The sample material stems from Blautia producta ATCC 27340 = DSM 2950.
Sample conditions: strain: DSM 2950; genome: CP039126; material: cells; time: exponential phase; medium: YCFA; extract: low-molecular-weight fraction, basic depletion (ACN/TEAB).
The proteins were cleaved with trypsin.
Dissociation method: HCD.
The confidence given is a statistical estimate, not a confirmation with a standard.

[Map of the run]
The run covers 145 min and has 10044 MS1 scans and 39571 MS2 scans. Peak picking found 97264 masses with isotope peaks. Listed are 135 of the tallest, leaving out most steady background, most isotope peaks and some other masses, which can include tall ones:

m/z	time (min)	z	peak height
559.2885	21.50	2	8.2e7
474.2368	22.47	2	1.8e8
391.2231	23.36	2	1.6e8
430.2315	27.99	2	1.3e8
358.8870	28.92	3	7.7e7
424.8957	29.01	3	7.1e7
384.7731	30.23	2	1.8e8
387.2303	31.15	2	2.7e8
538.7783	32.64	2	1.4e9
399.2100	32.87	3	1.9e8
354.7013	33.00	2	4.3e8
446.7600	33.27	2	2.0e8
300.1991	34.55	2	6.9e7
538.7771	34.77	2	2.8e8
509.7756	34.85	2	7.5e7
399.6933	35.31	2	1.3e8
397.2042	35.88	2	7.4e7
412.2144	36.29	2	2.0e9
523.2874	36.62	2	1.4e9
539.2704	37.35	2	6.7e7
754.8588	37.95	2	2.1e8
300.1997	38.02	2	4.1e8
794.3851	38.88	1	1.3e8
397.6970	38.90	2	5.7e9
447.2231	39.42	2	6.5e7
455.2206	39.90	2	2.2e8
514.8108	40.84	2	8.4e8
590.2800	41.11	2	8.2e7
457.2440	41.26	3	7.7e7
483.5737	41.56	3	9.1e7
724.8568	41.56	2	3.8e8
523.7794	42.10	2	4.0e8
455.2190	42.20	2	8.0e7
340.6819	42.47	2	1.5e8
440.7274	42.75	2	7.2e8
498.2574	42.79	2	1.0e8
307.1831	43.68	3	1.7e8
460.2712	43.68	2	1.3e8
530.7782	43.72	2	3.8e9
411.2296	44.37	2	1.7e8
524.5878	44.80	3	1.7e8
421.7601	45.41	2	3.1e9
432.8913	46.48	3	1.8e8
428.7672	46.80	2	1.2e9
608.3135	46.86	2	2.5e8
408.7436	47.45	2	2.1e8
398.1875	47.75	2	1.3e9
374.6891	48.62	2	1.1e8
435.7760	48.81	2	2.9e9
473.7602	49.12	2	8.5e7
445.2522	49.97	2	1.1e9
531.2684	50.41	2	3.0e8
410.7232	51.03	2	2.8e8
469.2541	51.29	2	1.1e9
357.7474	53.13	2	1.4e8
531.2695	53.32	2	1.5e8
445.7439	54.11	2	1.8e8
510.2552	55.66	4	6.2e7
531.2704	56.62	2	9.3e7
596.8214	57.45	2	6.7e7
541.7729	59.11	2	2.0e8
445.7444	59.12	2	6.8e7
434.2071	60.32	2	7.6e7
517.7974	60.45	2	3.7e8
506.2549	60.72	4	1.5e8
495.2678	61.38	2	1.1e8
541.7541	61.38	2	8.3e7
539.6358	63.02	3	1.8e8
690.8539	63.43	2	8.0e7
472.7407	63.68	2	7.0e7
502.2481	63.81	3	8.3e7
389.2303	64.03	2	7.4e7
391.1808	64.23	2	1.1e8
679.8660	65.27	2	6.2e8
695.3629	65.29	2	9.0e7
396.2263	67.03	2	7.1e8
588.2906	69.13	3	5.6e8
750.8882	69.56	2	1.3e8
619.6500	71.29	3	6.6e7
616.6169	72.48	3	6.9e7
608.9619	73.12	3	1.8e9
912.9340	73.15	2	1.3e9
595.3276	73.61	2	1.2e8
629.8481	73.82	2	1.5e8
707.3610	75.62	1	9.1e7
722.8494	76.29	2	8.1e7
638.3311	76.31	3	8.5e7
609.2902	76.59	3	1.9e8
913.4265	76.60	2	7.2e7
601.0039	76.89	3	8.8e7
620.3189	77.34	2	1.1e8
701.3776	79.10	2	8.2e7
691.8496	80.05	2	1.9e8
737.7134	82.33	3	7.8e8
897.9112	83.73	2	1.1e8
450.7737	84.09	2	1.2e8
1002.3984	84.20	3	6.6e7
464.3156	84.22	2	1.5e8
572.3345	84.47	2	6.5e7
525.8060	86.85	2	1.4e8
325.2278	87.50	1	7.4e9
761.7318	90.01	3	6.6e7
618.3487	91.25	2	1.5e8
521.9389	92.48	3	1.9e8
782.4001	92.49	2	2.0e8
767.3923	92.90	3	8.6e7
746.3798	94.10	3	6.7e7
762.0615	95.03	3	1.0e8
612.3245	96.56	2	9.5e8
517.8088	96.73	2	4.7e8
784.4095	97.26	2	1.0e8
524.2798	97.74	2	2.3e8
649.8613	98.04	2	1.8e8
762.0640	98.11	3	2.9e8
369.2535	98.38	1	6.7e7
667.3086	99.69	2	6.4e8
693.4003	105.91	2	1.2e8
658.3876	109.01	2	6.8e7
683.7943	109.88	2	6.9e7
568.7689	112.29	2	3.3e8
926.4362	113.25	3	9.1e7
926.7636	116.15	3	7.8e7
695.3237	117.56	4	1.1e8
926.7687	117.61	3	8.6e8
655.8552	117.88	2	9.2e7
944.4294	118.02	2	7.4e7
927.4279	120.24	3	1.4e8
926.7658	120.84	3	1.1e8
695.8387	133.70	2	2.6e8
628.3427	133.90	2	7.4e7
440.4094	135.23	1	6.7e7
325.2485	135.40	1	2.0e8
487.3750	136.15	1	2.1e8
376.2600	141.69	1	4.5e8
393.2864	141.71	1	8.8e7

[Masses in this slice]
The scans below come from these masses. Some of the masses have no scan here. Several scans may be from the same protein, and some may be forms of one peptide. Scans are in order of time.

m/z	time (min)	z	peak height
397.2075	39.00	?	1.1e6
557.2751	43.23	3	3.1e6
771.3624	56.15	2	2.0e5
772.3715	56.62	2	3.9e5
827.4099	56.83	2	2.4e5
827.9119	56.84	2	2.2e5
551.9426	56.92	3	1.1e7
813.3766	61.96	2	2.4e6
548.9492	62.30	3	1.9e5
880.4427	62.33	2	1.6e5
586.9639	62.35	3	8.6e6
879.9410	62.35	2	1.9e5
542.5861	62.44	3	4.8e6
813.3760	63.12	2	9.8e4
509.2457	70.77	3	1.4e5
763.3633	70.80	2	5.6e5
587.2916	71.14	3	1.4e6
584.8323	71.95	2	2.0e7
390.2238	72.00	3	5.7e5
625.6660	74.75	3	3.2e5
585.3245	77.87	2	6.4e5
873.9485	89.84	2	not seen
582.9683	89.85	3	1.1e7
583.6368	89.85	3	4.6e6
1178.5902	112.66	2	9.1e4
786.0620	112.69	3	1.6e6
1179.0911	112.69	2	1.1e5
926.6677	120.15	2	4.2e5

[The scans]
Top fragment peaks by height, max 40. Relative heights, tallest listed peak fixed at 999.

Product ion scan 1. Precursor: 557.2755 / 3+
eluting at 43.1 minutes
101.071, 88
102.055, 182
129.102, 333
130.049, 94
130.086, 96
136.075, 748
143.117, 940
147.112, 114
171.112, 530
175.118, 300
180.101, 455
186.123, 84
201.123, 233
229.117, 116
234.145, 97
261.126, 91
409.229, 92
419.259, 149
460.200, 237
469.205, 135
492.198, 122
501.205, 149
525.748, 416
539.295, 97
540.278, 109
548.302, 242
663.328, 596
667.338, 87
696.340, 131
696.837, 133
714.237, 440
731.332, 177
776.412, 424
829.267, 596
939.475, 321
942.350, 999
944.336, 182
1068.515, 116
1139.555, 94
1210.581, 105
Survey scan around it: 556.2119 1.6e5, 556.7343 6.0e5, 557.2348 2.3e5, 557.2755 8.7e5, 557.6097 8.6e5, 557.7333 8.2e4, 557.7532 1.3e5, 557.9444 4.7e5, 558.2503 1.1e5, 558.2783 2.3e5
Ions assigned: Imm-Q = 101.071; Imm-E = 102.055; y1-H2O = 129.102; y1-NH3 = 130.086; Imm-Y = 136.075; y1 = 147.112; b2 = 261.126; y4 = 419.259; y5 = 548.302; y6 = 663.328; b7-CH4SO = 667.338; y13-H2O++ = 696.340; y13-NH3++ = 696.837; b7 = 731.332; y7 = 776.412; y8 = 939.475; y9 = 1068.515; y10 = 1139.555; y11 = 1210.581
Best match: LM[+15.9949]QAAAEYLDESGKK, probability 0.99
Source protein: N-acetyltransferase (GXM18_06455, A0ABX6J514)

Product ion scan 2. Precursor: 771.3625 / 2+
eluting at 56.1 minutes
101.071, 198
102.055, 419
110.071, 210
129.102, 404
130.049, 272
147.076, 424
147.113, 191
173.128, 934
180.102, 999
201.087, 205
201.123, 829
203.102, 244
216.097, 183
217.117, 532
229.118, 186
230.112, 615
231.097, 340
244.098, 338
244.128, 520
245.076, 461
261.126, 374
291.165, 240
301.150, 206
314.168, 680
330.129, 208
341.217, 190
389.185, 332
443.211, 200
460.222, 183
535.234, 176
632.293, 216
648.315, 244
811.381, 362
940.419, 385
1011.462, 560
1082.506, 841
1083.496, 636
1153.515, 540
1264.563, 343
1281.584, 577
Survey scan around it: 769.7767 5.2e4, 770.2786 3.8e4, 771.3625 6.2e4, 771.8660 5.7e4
Relative to scan 1, this peptide measures about 128.09 Da lighter. Recurring here: that scan's b2 and y1. Shifted by that mass: scan 1's y4 to 291.165 (y3 here), y6 to 535.234 (y5 here), y7 to 648.315 (y6 here), y8 to 811.381 (y7 here), y9 to 940.419 (y8 here).
Ions assigned: Imm-Q = 101.071; Imm-E = 102.055; y1-H2O = 129.102; y1 = 147.113; b2 = 261.126; y3 = 291.165; b3 = 389.185; b4 = 460.222; y5 = 535.234; y12-H2O++ = 632.293; y6 = 648.315; y7 = 811.381; y8 = 940.419; y9 = 1011.462; y10 = 1082.506; y12-NH3 = 1264.563; y12 = 1281.584
Best match: LM[+15.9949]QAAAEYLDESGK, probability 0.99
Source protein: N-acetyltransferase (GXM18_06455, A0ABX6J514)

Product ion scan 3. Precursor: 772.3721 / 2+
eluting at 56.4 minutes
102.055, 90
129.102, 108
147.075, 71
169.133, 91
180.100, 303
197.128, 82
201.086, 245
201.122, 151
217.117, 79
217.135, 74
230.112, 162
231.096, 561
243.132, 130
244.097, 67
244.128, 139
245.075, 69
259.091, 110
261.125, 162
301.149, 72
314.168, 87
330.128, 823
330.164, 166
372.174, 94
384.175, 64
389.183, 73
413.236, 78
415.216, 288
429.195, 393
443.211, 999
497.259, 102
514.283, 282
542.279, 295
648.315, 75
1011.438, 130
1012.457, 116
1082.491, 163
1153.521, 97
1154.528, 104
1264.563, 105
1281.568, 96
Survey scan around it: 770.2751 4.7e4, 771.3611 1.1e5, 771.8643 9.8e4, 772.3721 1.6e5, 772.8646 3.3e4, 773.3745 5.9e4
Ions assigned: Imm-E = 102.055; y1-H2O = 129.102; b2-CH4SO = 197.128; b2 = 261.125; b3 = 389.183; y6 = 648.315; y10 = 1082.491; y11 = 1153.521; y11 isotope = 1154.528; y12-NH3 = 1264.563
Best match: LM[+15.9949]QAAAEYLDESGK with an M+2 precursor, probability 0.75 or anything else, probability 0.25
Source protein: N-acetyltransferase (GXM18_06455, A0ABX6J514), if the peptide is right

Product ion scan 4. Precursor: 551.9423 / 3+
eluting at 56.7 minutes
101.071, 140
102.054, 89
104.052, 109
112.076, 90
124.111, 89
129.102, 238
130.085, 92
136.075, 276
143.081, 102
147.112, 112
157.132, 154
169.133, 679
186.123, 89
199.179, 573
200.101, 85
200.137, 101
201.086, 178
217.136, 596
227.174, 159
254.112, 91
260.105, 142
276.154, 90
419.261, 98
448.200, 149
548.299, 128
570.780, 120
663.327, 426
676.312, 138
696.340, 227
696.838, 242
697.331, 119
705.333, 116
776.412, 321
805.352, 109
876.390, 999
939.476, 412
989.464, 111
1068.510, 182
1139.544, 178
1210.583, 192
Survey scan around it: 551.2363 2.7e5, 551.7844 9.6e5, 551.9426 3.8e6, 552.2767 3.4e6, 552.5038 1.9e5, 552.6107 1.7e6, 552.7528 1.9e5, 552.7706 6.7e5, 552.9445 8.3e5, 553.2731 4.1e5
Compared with scan 1, the neutral mass is about 16.00 Da lighter. The peaks in common include that scan's y4, y5, y6, y7, y8, y9, y10 and y11.
Ions assigned: Imm-Q = 101.071; Imm-E = 102.054; Imm-M = 104.052; y1-H2O = 129.102; y1-NH3 = 130.085; Imm-Y = 136.075; internal AA = 143.081; y1 = 147.112; internal GK = 186.123; internal QA = 200.101; internal AE = 201.086; a2 = 217.136; internal MQ = 260.105; y4 = 419.261; y5 = 548.299; y6 = 663.327; y13-H2O++ = 696.340; y13-NH3++ = 696.838; b7-H2O = 697.331; y13++ = 705.333; y7 = 776.412; y8 = 939.476; y9 = 1068.510; y10 = 1139.544; y11 = 1210.583
Best match: LMQAAAEYLDESGKK, probability 0.99
Source protein: N-acetyltransferase (GXM18_06455, A0ABX6J514)
Further peaks fit a co-eluting peptide: LIAELDGDEK, charge 2, m/z 551.79; its peaks: b2 = 227.174; y2 = 276.154; y4 = 448.200; y6 = 676.312; y7 = 805.352; y8 = 876.390

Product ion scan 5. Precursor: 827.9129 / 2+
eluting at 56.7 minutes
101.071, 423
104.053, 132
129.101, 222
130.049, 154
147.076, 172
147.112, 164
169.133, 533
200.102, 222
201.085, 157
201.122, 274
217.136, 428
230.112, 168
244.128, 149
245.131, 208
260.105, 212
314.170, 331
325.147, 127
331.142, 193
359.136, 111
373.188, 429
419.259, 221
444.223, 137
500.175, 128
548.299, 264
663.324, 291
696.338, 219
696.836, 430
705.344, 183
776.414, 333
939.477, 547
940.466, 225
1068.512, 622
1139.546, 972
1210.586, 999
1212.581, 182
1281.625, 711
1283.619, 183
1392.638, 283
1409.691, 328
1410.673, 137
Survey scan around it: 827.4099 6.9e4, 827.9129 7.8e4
Ions assigned: Imm-Q = 101.071; Imm-M = 104.053; y1-H2O = 129.101; y1 = 147.112; internal QA = 200.102; internal AE = 201.085; a2 = 217.136; b2 = 245.131; internal MQ = 260.105; internal MQA = 331.142; b3 = 373.188; y4 = 419.259; b4 = 444.223; y5 = 548.299; y6 = 663.324; y13-H2O++ = 696.338; y13-NH3++ = 696.836; y13++ = 705.344; y7 = 776.414; y8 = 939.477; y9 = 1068.512; y10 = 1139.546; y11 = 1210.586; y12 = 1281.625; y13-NH3 = 1392.638; y13 = 1409.691
Best match: LMQAAAEYLDESGKK with an M+1 precursor, probability 0.99
Source protein: N-acetyltransferase (GXM18_06455, A0ABX6J514)

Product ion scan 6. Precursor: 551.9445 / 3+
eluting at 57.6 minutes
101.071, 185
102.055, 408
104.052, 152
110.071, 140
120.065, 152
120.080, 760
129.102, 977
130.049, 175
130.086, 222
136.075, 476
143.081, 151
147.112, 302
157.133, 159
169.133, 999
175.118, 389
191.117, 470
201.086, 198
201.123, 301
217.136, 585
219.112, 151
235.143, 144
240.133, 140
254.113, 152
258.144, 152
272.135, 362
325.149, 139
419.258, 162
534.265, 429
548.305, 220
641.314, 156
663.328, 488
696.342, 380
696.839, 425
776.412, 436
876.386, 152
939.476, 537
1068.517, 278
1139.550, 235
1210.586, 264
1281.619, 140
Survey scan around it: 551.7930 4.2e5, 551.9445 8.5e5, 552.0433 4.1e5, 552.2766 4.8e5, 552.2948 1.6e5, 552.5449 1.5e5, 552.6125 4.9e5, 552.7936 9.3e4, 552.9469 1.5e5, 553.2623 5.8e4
Same precursor as scan 4. The peaks in common include scan 4's y4, y5, y6, y7, y8, y9, y10 and y11.
Ions assigned: Imm-Q = 101.071; Imm-E = 102.055; Imm-M = 104.052; y1-H2O = 129.102; y1-NH3 = 130.086; Imm-Y = 136.075; internal AA = 143.081; y1 = 147.112; internal AE = 201.086; a2 = 217.136; y4 = 419.258; y5 = 548.305; y12++ = 641.314; y6 = 663.328; y13-H2O++ = 696.342; y13-NH3++ = 696.839; y7 = 776.412; y8 = 939.476; y9 = 1068.517; y10 = 1139.550; y11 = 1210.586; y12 = 1281.619
Best match: LMQAAAEYLDESGKK, probability 0.99
Source protein: N-acetyltransferase (GXM18_06455, A0ABX6J514)

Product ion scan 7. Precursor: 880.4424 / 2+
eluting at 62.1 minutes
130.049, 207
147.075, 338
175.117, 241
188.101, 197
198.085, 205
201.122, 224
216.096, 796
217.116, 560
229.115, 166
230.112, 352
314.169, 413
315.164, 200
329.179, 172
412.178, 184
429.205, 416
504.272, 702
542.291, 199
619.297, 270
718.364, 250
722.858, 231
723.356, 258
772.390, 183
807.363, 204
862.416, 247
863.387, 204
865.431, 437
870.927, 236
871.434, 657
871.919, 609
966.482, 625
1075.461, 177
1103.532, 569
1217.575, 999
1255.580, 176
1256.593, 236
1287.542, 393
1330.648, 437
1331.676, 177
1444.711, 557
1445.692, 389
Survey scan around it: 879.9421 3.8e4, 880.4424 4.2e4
Ions assigned: y1 = 175.117; a2 = 188.101; b2-H2O = 198.085; internal TV = 201.122; b2 = 216.096; b3 = 315.164; b4-NH3 = 412.178; b4 = 429.205; y4 = 504.272; b5 = 542.291; y5 = 619.297; y6 = 718.364; y12++ = 722.858; y12++ isotope = 723.356; y13++ = 772.390; y7 = 865.431; parent-H2O++ = 870.927; parent-NH3++ = 871.434; y8 = 966.482; y9 = 1103.532; y10 = 1217.575; b11 = 1255.580; b11 isotope = 1256.593; y11 = 1330.648; y12 = 1444.711
Best match: NTVNINHTFVDESLR with an M+1 precursor, probability 0.99
Source protein: N-acetyltransferase (GXM18_06455, A0ABX6J514)

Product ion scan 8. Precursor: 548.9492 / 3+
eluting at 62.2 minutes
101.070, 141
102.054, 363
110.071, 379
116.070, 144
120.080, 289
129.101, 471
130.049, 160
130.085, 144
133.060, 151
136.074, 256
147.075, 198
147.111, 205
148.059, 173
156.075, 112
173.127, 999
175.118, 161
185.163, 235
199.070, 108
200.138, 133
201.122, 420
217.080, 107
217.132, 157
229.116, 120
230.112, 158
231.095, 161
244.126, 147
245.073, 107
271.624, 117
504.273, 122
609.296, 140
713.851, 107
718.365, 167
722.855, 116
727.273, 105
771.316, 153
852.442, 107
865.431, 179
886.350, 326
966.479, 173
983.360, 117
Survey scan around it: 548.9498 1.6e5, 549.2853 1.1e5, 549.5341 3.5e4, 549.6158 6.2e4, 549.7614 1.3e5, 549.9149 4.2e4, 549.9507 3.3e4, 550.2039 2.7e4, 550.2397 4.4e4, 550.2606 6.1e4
Ions assigned: Imm-E = 102.054; Imm-H = 110.071; Imm-F = 120.080; a2 = 173.127; y1 = 175.118; internal ES-H2O = 199.070; b2 = 201.122; internal ES = 217.080; y4-NH3++ = 244.126; internal DE = 245.073; y4 = 504.273; y10++ = 609.296; y12-H2O++ = 713.851; y6 = 718.365; y12++ = 722.855; y7 = 865.431; y8 = 966.479
Best match: TVNINHTFVDESLR, probability 0.99
Source protein: N-acetyltransferase (GXM18_06455, A0ABX6J514)

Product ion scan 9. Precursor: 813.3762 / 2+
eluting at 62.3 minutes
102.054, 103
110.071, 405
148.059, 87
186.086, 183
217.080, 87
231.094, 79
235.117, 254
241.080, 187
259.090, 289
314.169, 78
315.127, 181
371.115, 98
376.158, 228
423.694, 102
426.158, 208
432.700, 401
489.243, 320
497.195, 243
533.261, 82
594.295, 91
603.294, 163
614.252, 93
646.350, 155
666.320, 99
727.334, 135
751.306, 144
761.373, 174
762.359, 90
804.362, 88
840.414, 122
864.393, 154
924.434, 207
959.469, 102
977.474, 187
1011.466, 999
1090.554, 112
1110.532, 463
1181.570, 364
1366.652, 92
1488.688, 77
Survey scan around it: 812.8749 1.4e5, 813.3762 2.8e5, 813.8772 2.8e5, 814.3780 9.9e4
Ions assigned: Imm-E = 102.054; Imm-H = 110.071; y1 = 148.059; internal SE = 217.080; b2 = 235.117; y2-H2O = 259.090; b7-H2O++ = 423.694; b7++ = 432.700; b8++ = 489.243; b10-H2O++ = 594.295; b10++ = 603.294; b5 = 614.252; b12-H2O++ = 666.320; internal PEYSHL = 727.334; b6 = 751.306; parent-H2O++ = 804.362; b7 = 864.393; b8-H2O = 959.469; b8 = 977.474; b9 = 1090.554; y13 = 1488.688
Best match: HPEYSHLLIDGSEE, probability 0.99
Source protein: N-acetyltransferase (GXM18_06455, A0ABX6J514)

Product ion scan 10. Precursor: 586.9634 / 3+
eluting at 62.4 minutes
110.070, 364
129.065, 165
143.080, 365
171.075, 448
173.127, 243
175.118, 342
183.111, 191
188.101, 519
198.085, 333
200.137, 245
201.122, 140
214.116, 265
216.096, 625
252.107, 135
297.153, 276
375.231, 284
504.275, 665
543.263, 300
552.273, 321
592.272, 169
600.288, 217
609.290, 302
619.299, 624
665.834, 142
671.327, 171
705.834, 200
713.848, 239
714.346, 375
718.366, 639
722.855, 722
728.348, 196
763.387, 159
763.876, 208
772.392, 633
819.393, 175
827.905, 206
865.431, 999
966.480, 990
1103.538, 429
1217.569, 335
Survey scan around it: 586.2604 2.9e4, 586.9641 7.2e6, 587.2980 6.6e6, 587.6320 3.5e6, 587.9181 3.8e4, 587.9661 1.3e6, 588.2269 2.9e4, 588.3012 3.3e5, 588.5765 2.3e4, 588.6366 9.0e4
Relative to scan 8, the neutral mass is about 114.04 Da heavier. Recurring here: scan 8's y1, y4, y6, y7, y8, y10++ and y12++.
Ions assigned: Imm-H = 110.070; internal TV-CO = 173.127; y1 = 175.118; internal TV-H2O = 183.111; a2 = 188.101; b2-H2O = 198.085; internal TV = 201.122; internal VN = 214.116; b2 = 216.096; internal NH = 252.107; b3-H2O = 297.153; y3 = 375.231; y4 = 504.275; y9-H2O++ = 543.263; y9++ = 552.273; y10-H2O++ = 600.288; y10++ = 609.290; y5 = 619.299; y11++ = 665.834; y12-H2O++ = 713.848; y12-NH3++ = 714.346; y6 = 718.366; y12++ = 722.855; y13-H2O++ = 763.387; y13-NH3++ = 763.876; y13++ = 772.392; y7 = 865.431; y8 = 966.480; y9 = 1103.538; y10 = 1217.569
Best match: NTVNINHTFVDESLR, probability 0.99
Source protein: N-acetyltransferase (GXM18_06455, A0ABX6J514)

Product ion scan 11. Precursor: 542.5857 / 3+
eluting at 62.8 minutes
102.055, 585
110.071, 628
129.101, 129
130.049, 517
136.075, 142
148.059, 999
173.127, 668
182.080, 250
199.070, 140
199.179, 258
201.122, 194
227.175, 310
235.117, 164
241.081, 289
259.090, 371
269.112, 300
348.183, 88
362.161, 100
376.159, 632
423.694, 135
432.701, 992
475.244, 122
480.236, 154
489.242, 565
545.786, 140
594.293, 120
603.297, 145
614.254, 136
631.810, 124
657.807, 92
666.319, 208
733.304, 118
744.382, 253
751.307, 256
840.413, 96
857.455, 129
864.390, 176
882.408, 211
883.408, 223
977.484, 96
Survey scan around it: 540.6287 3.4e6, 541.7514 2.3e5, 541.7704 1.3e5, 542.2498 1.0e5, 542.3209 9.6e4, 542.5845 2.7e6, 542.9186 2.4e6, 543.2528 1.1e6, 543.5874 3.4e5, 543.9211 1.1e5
Same neutral mass as scan 9, in a different charge state and at about the same time. Shared peaks include that scan's b5, b6, b7, b7++, b8, b8++, b10++ and y1.
Ions assigned: Imm-E = 102.055; Imm-H = 110.071; y1-H2O = 130.049; Imm-Y = 136.075; y1 = 148.059; internal LL-CO = 199.179; internal LL = 227.175; b2 = 235.117; y2-H2O = 259.090; b6++ = 376.159; b7-H2O++ = 423.694; b7++ = 432.701; b8-H2O++ = 480.236; b8++ = 489.242; b9++ = 545.786; b10-H2O++ = 594.293; b10++ = 603.297; b5 = 614.254; b11++ = 631.810; b12-H2O++ = 666.319; b6-H2O = 733.304; b6 = 751.307; b7 = 864.390; b8 = 977.484
Best match: HPEYSHLLIDGSEE, probability 0.99
Source protein: N-acetyltransferase (GXM18_06455, A0ABX6J514)

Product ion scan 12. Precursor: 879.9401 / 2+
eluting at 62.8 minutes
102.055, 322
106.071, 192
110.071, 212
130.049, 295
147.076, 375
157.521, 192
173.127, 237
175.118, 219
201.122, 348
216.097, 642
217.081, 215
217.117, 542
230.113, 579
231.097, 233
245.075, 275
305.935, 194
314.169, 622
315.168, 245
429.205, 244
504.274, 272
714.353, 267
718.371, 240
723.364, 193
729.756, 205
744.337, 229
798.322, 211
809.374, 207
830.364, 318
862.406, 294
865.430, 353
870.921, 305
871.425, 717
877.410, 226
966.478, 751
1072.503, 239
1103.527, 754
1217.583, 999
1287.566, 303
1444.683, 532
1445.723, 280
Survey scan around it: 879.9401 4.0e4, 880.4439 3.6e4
Same neutral mass as scan 10, at another charge and at about the same time. The peaks in common include that scan's b2, y1, y4, y6, y7, y8, y9 and y10.
Ions assigned: Imm-E = 102.055; Imm-H = 110.071; internal TV-CO = 173.127; y1 = 175.118; internal TV = 201.122; b2 = 216.097; internal ES = 217.081; internal DE = 245.075; b3 = 315.168; b4 = 429.205; y4 = 504.274; y12-NH3++ = 714.353; y6 = 718.371; y7 = 865.430; parent-H2O++ = 870.921; parent-NH3++ = 871.425; b8-NH3 = 877.410; y8 = 966.478; y9 = 1103.527; y10 = 1217.583; y12 = 1444.683
Best match: NTVNINHTFVDESLR, probability 0.99
Source protein: N-acetyltransferase (GXM18_06455, A0ABX6J514)

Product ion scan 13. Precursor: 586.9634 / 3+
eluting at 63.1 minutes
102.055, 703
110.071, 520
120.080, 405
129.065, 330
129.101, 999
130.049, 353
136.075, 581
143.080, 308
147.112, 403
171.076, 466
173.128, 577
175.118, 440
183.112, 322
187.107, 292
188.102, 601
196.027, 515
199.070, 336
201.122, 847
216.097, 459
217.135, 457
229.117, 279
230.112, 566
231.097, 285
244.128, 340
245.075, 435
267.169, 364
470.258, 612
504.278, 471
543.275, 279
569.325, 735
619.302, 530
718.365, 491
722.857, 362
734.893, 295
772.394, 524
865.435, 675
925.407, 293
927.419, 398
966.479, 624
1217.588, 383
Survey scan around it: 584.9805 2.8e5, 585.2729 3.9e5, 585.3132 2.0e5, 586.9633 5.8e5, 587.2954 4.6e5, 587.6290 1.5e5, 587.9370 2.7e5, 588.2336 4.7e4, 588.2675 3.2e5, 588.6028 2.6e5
The same precursor as scan 10. Shared peaks include scan 10's y4, y5, y6, y7, y8, y10, y12++ and y13++.
Ions assigned: Imm-E = 102.055; Imm-H = 110.071; Imm-F = 120.080; y1 = 175.118; a2 = 188.102; b2-NH3 = 199.070; b2 = 216.097; y4-NH3++ = 244.128; y4 = 504.278; y9-H2O++ = 543.275; y5 = 619.302; y6 = 718.365; y12++ = 722.857; y13++ = 772.394; y7 = 865.435; y8 = 966.479; y10 = 1217.588
Best match: NTVNINHTFVDESLR, probability 0.99
Source protein: N-acetyltransferase (GXM18_06455, A0ABX6J514)

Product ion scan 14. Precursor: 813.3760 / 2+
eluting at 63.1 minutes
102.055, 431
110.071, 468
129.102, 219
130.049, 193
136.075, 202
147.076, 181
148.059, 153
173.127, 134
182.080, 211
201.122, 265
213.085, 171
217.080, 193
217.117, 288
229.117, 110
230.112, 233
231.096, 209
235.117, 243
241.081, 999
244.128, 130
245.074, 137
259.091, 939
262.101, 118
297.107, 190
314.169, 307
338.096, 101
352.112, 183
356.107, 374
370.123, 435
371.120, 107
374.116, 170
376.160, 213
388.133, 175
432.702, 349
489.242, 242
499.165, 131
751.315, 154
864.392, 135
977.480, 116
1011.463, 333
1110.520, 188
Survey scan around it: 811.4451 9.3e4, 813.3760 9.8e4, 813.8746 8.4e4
The same precursor as scan 9. Recurring here: that scan's b2, b6, b7, b7++, b8, b8++ and y1.
Ions assigned: Imm-E = 102.055; Imm-H = 110.071; y1-H2O = 130.049; Imm-Y = 136.075; y1 = 148.059; b2 = 235.117; y2-H2O = 259.091; b7++ = 432.702; b8++ = 489.242; b6 = 751.315; b7 = 864.392; b8 = 977.480
Best match: HPEYSHLLIDGSEE, probability 0.90
Source protein: N-acetyltransferase (GXM18_06455, A0ABX6J514)

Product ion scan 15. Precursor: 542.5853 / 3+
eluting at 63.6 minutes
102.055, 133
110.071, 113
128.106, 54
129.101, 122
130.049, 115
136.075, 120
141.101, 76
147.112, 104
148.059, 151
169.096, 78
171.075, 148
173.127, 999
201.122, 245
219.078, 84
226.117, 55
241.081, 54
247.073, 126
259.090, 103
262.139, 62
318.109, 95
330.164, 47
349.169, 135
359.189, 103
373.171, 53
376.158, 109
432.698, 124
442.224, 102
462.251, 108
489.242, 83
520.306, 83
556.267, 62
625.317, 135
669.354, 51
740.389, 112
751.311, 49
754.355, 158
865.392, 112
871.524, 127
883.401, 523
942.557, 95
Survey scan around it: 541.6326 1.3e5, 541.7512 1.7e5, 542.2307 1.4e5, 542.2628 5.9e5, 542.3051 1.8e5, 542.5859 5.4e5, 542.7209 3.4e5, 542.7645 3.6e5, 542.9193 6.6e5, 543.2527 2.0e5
Same precursor as scan 11. The peaks in common include scan 11's b6, b6++, b7++, b8++ and y1.
Ions assigned: Imm-E = 102.055; Imm-H = 110.071; y1-H2O = 130.049; Imm-Y = 136.075; y1 = 148.059; y2-H2O = 259.090; b6++ = 376.158; b7++ = 432.698; b8++ = 489.242; b6 = 751.311
Best match: HPEYSHLLIDGSEE, probability 0.90
Source protein: N-acetyltransferase (GXM18_06455, A0ABX6J514)

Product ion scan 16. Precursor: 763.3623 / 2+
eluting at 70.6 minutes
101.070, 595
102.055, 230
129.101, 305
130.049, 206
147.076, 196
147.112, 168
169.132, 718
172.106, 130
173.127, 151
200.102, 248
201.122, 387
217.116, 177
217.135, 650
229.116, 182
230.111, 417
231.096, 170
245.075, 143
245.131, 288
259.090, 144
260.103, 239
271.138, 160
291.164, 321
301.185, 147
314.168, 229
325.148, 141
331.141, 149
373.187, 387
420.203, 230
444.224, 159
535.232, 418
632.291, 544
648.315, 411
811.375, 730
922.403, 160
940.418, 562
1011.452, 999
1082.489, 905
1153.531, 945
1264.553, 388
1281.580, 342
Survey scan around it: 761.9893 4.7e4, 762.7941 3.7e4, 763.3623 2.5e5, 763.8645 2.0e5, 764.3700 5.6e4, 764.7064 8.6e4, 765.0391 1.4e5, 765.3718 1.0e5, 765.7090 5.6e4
Compared with scan 2, this peptide measures about 16.00 Da lighter. Shared peaks include that scan's y3, y5, y6, y7, y8, y9, y10 and y12. Shifted by that mass: scan 2's b2 to 245.131, b3 to 373.187, b4 to 444.224.
Ions assigned: Imm-Q = 101.070; Imm-E = 102.055; y1-H2O = 129.101; y1 = 147.112; internal QA-CO = 172.106; internal QA = 200.102; internal LD-CO = 201.122; a2 = 217.135; internal LD = 229.116; internal DE = 245.075; b2 = 245.131; internal MQ = 260.103; internal QAA = 271.138; y3 = 291.164; internal MQA = 331.141; b3 = 373.187; y4 = 420.203; b4 = 444.224; y5 = 535.232; y12-H2O++ = 632.291; y6 = 648.315; y7 = 811.375; y8-H2O = 922.403; y8 = 940.418; y9 = 1011.452; y10 = 1082.489; y11 = 1153.531; y12-NH3 = 1264.553; y12 = 1281.580
Best match: LMQAAAEYLDESGK, probability 0.99
Source protein: N-acetyltransferase (GXM18_06455, A0ABX6J514)

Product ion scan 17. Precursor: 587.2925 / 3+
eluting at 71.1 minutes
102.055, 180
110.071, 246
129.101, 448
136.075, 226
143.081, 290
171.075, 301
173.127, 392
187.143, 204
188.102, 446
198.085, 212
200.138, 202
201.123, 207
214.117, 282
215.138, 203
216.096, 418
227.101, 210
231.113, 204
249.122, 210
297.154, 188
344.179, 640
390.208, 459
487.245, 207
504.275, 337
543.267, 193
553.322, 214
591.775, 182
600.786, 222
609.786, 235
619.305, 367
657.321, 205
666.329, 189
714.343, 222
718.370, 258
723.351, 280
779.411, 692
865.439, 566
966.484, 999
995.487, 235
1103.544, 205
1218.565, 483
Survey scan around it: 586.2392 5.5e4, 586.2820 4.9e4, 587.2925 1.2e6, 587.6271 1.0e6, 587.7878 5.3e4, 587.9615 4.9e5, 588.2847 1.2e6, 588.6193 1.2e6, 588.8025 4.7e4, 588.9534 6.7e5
Against scan 10, the neutral mass is about 0.99 Da heavier. Shared peaks include that scan's b2, y4, y5, y6, y7, y8 and y9. Shifted by that mass, divided by the ion's charge: scan 10's y10 to 1218.565, y10++ to 609.786, y11++ to 666.329, y12++ to 723.351.
Ions assigned: Imm-E = 102.055; Imm-H = 110.071; internal TV-CO = 173.127; a2 = 188.102; b2-H2O = 198.085; internal TV = 201.123; internal VN = 214.117; b2 = 216.096; internal TF-H2O = 231.113; internal TF = 249.122; b3-H2O = 297.154; y4-NH3 = 487.245; y4 = 504.275; y9-H2O++ = 543.267; y10-H2O++ = 600.786; y10++ = 609.786; y5 = 619.305; b6 = 657.321; y11++ = 666.329; y12-H2O++ = 714.343; y6 = 718.370; y12++ = 723.351; y7 = 865.439; y8 = 966.484; y9 = 1103.544; y10 = 1218.565
Best match: NTVNIN[+0.9840]HTFVDESLR, probability 0.99
Source protein: N-acetyltransferase (GXM18_06455, A0ABX6J514)

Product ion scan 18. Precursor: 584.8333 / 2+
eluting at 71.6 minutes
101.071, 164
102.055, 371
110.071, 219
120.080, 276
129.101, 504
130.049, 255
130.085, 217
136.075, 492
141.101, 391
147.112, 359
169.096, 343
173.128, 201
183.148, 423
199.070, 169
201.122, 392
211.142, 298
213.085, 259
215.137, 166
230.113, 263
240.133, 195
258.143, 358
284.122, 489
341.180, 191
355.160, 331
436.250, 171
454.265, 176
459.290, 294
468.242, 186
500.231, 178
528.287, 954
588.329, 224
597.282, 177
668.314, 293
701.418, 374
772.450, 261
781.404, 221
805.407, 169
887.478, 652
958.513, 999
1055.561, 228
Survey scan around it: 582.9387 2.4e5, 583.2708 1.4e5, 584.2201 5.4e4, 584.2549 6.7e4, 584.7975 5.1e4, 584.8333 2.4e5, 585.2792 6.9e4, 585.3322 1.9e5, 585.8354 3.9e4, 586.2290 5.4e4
Ions assigned: Imm-Q = 101.071; Imm-E = 102.055; y1-H2O = 129.101; y1-NH3 = 130.085; internal PA-CO = 141.101; y1 = 147.112; internal PA = 169.096; a2 = 183.148; b2 = 211.142; y2-NH3 = 258.143; internal PAD = 284.122; internal PADA = 355.160; y4 = 459.290; b5 = 468.242; y10++ = 528.287; y5 = 588.329; internal PADALE = 597.282; y6 = 701.418; y7 = 772.450; b8 = 781.404; y8 = 887.478; y9 = 958.513; y10 = 1055.561
Best match: LPADALEAIQK, probability 0.99
Source protein: phosphoenolpyruvate carboxykinase (ATP) (GXM18_05225, A0ABX6J4J0)

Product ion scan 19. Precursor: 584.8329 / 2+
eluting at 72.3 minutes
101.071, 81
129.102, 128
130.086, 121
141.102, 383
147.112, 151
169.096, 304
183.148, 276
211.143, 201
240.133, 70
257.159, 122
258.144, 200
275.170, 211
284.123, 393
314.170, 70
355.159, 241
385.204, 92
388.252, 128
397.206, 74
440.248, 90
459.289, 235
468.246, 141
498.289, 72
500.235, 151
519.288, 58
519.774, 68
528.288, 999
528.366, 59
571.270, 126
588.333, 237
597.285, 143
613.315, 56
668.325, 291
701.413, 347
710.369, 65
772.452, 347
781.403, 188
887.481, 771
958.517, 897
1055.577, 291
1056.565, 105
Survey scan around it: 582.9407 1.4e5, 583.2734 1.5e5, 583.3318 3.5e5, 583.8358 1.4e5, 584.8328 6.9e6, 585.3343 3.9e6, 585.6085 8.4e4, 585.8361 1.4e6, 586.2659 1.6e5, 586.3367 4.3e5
Same precursor as scan 18. Recurring here: that scan's y4, y5, y6, y7, y8, y9, y10 and y10++.
Ions assigned: Imm-Q = 101.071; y1-H2O = 129.102; y1-NH3 = 130.086; internal PA-CO = 141.102; y1 = 147.112; internal PA = 169.096; a2 = 183.148; b2 = 211.143; y2-H2O = 257.159; y2-NH3 = 258.144; y2 = 275.170; internal PAD = 284.123; internal ALE = 314.170; internal PADA = 355.159; internal ALEA = 385.204; y3 = 388.252; b4 = 397.206; a5 = 440.248; y4 = 459.289; b5 = 468.246; y10-H2O++ = 519.288; y10-NH3++ = 519.774; y10++ = 528.288; y5 = 588.333; internal PADALE = 597.285; y6 = 701.413; b7 = 710.369; y7 = 772.452; b8 = 781.403; y8 = 887.481; y9 = 958.517; y10 = 1055.577
Best match: LPADALEAIQK, probability 0.99
Source protein: phosphoenolpyruvate carboxykinase (ATP) (GXM18_05225, A0ABX6J4J0)

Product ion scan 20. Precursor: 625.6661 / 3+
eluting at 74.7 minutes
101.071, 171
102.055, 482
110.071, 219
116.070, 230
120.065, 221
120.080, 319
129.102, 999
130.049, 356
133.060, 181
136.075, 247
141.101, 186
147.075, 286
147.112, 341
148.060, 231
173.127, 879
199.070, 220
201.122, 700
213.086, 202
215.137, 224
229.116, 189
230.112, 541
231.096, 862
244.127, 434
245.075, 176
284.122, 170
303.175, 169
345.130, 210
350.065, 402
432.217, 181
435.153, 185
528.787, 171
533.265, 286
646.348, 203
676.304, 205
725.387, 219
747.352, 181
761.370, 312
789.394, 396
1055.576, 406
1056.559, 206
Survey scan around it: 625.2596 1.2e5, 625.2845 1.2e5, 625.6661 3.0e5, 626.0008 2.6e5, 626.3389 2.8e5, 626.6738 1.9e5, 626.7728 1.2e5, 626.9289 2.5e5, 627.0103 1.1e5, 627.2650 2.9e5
Ions assigned: Imm-Q = 101.071; Imm-E = 102.055; y1-H2O = 129.102; Imm-Y = 136.075; y1 = 147.112; b2 = 244.127; b3-NH3 = 284.122; y10 = 1055.576
Best match: KDGYDKLPADALEAIQK, probability 0.60 or anything else, probability 0.40
Source protein: phosphoenolpyruvate carboxykinase (ATP) (GXM18_05225, A0ABX6J4J0), if the peptide is right

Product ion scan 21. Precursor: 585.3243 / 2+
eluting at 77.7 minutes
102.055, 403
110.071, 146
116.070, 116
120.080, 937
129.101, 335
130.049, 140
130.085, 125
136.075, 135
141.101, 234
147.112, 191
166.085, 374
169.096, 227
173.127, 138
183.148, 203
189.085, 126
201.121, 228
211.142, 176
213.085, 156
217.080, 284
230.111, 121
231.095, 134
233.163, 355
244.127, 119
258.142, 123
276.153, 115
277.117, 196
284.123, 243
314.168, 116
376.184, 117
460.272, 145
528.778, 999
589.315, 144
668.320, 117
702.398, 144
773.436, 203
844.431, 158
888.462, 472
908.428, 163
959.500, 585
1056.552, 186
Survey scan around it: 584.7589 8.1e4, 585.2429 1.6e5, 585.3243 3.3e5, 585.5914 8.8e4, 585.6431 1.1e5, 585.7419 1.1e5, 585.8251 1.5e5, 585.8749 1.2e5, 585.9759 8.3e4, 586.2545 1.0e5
Relative to scan 18, the neutral mass is about 0.98 Da heavier. Shared peaks include scan 18's b2 and y1. Shifted by that mass: scan 18's y4 to 460.272, y5 to 589.315, y6 to 702.398, y7 to 773.436, y8 to 888.462.
Ions assigned: Imm-E = 102.055; y1-H2O = 129.101; y1-NH3 = 130.085; y1 = 147.112; a2 = 183.148; b2 = 211.142; y2-H2O = 258.142; y2 = 276.153; internal PAD = 284.123; internal ALE = 314.168; y4 = 460.272; y10++ = 528.778; y5 = 589.315; y6 = 702.398; y7 = 773.436; y8 = 888.462; y9 = 959.500; y10 = 1056.552
Best match: LPADALEAIQ[+0.9840]K, probability 0.99
Source protein: phosphoenolpyruvate carboxykinase (ATP) (GXM18_05225, A0ABX6J4J0)

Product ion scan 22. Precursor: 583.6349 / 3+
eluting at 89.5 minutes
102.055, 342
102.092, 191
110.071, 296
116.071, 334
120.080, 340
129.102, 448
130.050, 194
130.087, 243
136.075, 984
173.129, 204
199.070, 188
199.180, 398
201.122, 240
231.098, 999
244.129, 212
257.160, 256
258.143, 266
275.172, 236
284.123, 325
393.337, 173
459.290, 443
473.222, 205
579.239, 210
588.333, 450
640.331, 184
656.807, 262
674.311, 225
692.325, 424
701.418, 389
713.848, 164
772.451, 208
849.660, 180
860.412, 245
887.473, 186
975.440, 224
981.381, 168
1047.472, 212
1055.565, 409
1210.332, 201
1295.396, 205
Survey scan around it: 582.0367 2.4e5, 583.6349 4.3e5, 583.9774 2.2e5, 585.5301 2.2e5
Ions assigned: Imm-E = 102.055; y1-H2O = 129.102; y1-NH3 = 130.087; Imm-Y = 136.075; internal DK = 244.129; y2-H2O = 257.160; y2-NH3 = 258.143; y2 = 275.172; internal PAD = 284.123; y4 = 459.290; b5 = 579.239; y5 = 588.333; b6-H2O = 674.311; b6 = 692.325; y6 = 701.418; y7 = 772.451; b8 = 860.412; y8 = 887.473; b9 = 975.440; y10 = 1055.565
Best match: DGYDKLPADALEAIQK with an M+2 precursor, probability 0.99
Source protein: phosphoenolpyruvate carboxykinase (ATP) (GXM18_05225, A0ABX6J4J0)

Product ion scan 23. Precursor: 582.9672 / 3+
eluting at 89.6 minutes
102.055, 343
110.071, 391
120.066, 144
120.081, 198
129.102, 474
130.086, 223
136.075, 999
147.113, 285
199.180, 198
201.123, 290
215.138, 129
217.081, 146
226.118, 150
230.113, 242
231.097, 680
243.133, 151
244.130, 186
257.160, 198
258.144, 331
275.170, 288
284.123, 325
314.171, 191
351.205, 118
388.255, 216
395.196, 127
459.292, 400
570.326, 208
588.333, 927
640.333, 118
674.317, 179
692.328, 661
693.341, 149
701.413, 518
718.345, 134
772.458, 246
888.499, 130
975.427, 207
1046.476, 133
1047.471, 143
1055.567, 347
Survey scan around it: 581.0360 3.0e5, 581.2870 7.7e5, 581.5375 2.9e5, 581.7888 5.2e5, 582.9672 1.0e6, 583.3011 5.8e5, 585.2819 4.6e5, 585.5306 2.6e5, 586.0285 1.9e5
Relative to scan 18, the neutral mass is about 578.23 Da heavier. Shared peaks include scan 18's y1, y4, y5, y6, y7 and y10. Shifted by that mass: that scan's b5 to 1046.476 (b10 here).
Ions assigned: Imm-E = 102.055; y1-H2O = 129.102; y1-NH3 = 130.086; Imm-Y = 136.075; y1 = 147.113; internal LE-CO = 215.138; internal LE = 243.133; internal DK = 244.130; y2-H2O = 257.160; y2-NH3 = 258.144; y2 = 275.170; internal PAD = 284.123; internal ALE = 314.171; y3 = 388.255; b7++ = 395.196; y4 = 459.292; y5-H2O = 570.326; y5 = 588.333; b6-H2O = 674.317; b6 = 692.328; y6 = 701.413; y7 = 772.458; b9 = 975.427; b10 = 1046.476; b10 isotope = 1047.471; y10 = 1055.567
Best match: DGYDKLPADALEAIQK, probability 0.99
Source protein: phosphoenolpyruvate carboxykinase (ATP) (GXM18_05225, A0ABX6J4J0)

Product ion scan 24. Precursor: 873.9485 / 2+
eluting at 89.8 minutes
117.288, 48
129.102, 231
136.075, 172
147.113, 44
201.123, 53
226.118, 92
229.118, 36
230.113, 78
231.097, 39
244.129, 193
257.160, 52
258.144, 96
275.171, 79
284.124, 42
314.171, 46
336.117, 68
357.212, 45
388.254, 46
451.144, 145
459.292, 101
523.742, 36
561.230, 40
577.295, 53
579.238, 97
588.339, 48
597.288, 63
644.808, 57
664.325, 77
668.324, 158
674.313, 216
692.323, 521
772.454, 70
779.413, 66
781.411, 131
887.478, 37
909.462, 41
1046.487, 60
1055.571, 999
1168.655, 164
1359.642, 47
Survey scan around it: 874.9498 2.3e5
The same neutral mass as scan 23, at another charge and at about the same time. Recurring here: scan 23's b10, y1, y2, y3, y4, y5, y7 and y10.
Ions assigned: y1-H2O = 129.102; Imm-Y = 136.075; y1 = 147.113; internal DK = 244.129; y2-H2O = 257.160; y2-NH3 = 258.144; y2 = 275.171; internal PAD = 284.124; internal ALE = 314.171; b3 = 336.117; internal DKL = 357.212; y3 = 388.254; b4 = 451.144; y4 = 459.292; b10++ = 523.742; b5-H2O = 561.230; b5 = 579.238; y5 = 588.339; internal PADALE = 597.288; b12++ = 644.808; a6 = 664.325; b6-H2O = 674.313; b6 = 692.323; y7 = 772.454; y14-NH3++ = 779.413; y8 = 887.478; b10 = 1046.487; y10 = 1055.571; y11 = 1168.655; b13 = 1359.642
Best match: DGYDKLPADALEAIQK, probability 0.99
Source protein: phosphoenolpyruvate carboxykinase (ATP) (GXM18_05225, A0ABX6J4J0)

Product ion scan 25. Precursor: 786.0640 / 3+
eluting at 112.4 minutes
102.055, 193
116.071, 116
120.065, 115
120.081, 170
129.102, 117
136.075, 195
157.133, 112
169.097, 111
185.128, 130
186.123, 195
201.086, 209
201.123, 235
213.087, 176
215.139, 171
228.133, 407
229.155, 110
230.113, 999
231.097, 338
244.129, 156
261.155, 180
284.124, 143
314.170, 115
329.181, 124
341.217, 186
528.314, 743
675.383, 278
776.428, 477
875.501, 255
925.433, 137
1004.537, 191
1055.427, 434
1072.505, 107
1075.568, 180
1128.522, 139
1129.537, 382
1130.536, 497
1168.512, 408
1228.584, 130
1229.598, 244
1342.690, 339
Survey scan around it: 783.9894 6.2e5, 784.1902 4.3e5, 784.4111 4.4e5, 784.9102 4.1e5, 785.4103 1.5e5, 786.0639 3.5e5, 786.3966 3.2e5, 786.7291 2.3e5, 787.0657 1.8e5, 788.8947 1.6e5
Ions assigned: Imm-E = 102.055; Imm-F = 120.081; y1-H2O = 129.102; Imm-Y = 136.075; a2 = 157.133; b2 = 185.128; y2-NH3 = 244.129; y2 = 261.155; internal LAE = 314.170; y5 = 528.314; y6 = 675.383; y7 = 776.428; y8 = 875.501; y9 = 1004.537; b9 = 1055.427; y10 = 1075.568; b10 = 1168.512
Best match: IAYYNEDGEILAEVTFPAVNK, probability 0.99
Source protein: N-acetyltransferase (GXM18_06455, A0ABX6J514)

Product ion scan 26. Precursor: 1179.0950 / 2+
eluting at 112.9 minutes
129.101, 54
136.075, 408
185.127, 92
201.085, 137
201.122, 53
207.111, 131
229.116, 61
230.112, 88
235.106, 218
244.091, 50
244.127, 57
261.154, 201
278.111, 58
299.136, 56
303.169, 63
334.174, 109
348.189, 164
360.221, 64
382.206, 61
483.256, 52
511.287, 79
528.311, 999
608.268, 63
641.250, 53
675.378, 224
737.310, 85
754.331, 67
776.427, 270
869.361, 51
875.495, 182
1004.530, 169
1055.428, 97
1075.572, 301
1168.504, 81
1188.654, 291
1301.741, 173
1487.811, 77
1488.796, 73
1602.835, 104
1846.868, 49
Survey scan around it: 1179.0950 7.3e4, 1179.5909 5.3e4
Ions assigned: y1-H2O = 129.101; Imm-Y = 136.075; b2 = 185.127; internal AE = 201.085; internal VT = 201.122; internal AY-CO = 207.111; internal EV = 229.116; internal AY = 235.106; internal NE = 244.091; y2-NH3 = 244.127; y2 = 261.154; internal YN = 278.111; b3 = 348.189; y3 = 360.221; internal PAVN = 382.206; y5-NH3 = 511.287; y5 = 528.311; b5-NH3 = 608.268; y6 = 675.378; b6-NH3 = 737.310; b6 = 754.331; y7 = 776.427; b7 = 869.361; y8 = 875.495; y9 = 1004.530; b9 = 1055.428; y10 = 1075.572; b10 = 1168.504; y11 = 1188.654; y12 = 1301.741; y14 = 1487.811; y15 = 1602.835
Best match: IAYYNEDGEILAEVTFPAVNK with an M+1 precursor, probability 0.99
Source protein: N-acetyltransferase (GXM18_06455, A0ABX6J514)

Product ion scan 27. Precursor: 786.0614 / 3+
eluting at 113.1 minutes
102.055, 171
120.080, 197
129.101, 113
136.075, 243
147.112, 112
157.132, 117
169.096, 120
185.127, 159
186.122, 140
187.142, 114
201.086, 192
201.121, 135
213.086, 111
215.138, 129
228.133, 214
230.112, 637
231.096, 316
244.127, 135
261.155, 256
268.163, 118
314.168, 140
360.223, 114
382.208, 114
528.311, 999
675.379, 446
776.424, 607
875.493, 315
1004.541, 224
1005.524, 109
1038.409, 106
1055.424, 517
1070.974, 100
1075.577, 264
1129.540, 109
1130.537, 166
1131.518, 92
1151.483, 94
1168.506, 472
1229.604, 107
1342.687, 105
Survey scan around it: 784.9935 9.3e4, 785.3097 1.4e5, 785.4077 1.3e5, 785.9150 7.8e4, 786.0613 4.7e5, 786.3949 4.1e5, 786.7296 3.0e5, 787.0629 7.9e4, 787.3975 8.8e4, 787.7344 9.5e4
Same precursor as scan 25. The peaks in common include that scan's b10, y2, y5, y6, y7, y8, y9 and y10.
Ions assigned: Imm-E = 102.055; Imm-F = 120.080; y1-H2O = 129.101; Imm-Y = 136.075; y1 = 147.112; a2 = 157.132; internal PA = 169.096; b2 = 185.127; internal AE = 201.086; internal VT = 201.121; y2-NH3 = 244.127; y2 = 261.155; internal PAV = 268.163; internal LAE = 314.168; y3 = 360.223; internal PAVN = 382.208; y5 = 528.311; y6 = 675.379; y7 = 776.424; y8 = 875.493; y9 = 1004.541; b9 = 1055.424; y10 = 1075.577; b10-NH3 = 1151.483; b10 = 1168.506
Best match: IAYYNEDGEILAEVTFPAVNK, probability 0.99
Source protein: N-acetyltransferase (GXM18_06455, A0ABX6J514)

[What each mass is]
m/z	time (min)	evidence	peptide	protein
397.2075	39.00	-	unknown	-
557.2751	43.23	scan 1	LM[+15.9949]QAAAEYLDESGKK	N-acetyltransferase (A0ABX6J514)
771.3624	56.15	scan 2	LM[+15.9949]QAAAEYLDESGK	N-acetyltransferase (A0ABX6J514)
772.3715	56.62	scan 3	LM[+15.9949]QAAAEYLDESGK with an M+2 precursor (uncertain)	N-acetyltransferase (A0ABX6J514), if the peptide is right
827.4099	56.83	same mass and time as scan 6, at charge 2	LMQAAAEYLDESGKK	N-acetyltransferase (A0ABX6J514)
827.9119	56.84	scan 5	LMQAAAEYLDESGKK with an M+1 precursor	N-acetyltransferase (A0ABX6J514)
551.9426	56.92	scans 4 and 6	LMQAAAEYLDESGKK	N-acetyltransferase (A0ABX6J514)
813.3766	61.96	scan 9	HPEYSHLLIDGSEE	N-acetyltransferase (A0ABX6J514)
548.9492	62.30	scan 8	TVNINHTFVDESLR	N-acetyltransferase (A0ABX6J514)
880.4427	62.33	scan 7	NTVNINHTFVDESLR with an M+1 precursor	N-acetyltransferase (A0ABX6J514)
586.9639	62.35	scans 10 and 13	NTVNINHTFVDESLR	N-acetyltransferase (A0ABX6J514)
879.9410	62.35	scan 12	NTVNINHTFVDESLR	N-acetyltransferase (A0ABX6J514)
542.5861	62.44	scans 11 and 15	HPEYSHLLIDGSEE	N-acetyltransferase (A0ABX6J514)
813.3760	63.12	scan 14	HPEYSHLLIDGSEE	N-acetyltransferase (A0ABX6J514)
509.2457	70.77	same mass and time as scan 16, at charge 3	LMQAAAEYLDESGK	N-acetyltransferase (A0ABX6J514)
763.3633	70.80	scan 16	LMQAAAEYLDESGK	N-acetyltransferase (A0ABX6J514)
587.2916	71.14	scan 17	NTVNIN[+0.9840]HTFVDESLR	N-acetyltransferase (A0ABX6J514)
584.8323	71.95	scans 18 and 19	LPADALEAIQK	phosphoenolpyruvate carboxykinase (ATP) (A0ABX6J4J0)
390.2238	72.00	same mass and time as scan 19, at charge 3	LPADALEAIQK	phosphoenolpyruvate carboxykinase (ATP) (A0ABX6J4J0)
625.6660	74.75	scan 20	KDGYDKLPADALEAIQK (uncertain)	phosphoenolpyruvate carboxykinase (ATP) (A0ABX6J4J0), if the peptide is right
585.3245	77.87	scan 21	LPADALEAIQ[+0.9840]K	phosphoenolpyruvate carboxykinase (ATP) (A0ABX6J4J0)
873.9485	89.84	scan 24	DGYDKLPADALEAIQK	phosphoenolpyruvate carboxykinase (ATP) (A0ABX6J4J0)
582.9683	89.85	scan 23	DGYDKLPADALEAIQK	phosphoenolpyruvate carboxykinase (ATP) (A0ABX6J4J0)
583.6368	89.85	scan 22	DGYDKLPADALEAIQK with an M+2 precursor	phosphoenolpyruvate carboxykinase (ATP) (A0ABX6J4J0)
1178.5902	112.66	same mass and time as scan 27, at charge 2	IAYYNEDGEILAEVTFPAVNK	N-acetyltransferase (A0ABX6J514)
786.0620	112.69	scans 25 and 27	IAYYNEDGEILAEVTFPAVNK	N-acetyltransferase (A0ABX6J514)
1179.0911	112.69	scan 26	IAYYNEDGEILAEVTFPAVNK with an M+1 precursor	N-acetyltransferase (A0ABX6J514)
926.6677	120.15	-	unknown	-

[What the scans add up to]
- Scans 1, 2, 4, 5, 6, 7, 8, 9, 10, 11, 12, 13, 14, 15, 16, 17, 25, 26 and 27: 6 peptides of N-acetyltransferase (GXM18_06455, A0ABX6J514). These scans cover residues 10-45, 53-67 and 82-95 of its 95 residues. Scan 3 may belong here too.
- Scans 18, 19, 21, 22, 23 and 24: 2 peptides of phosphoenolpyruvate carboxykinase (ATP) (GXM18_05225, A0ABX6J4J0). These scans cover residues 542-557 of its 563 residues. Scan 20 may belong here too.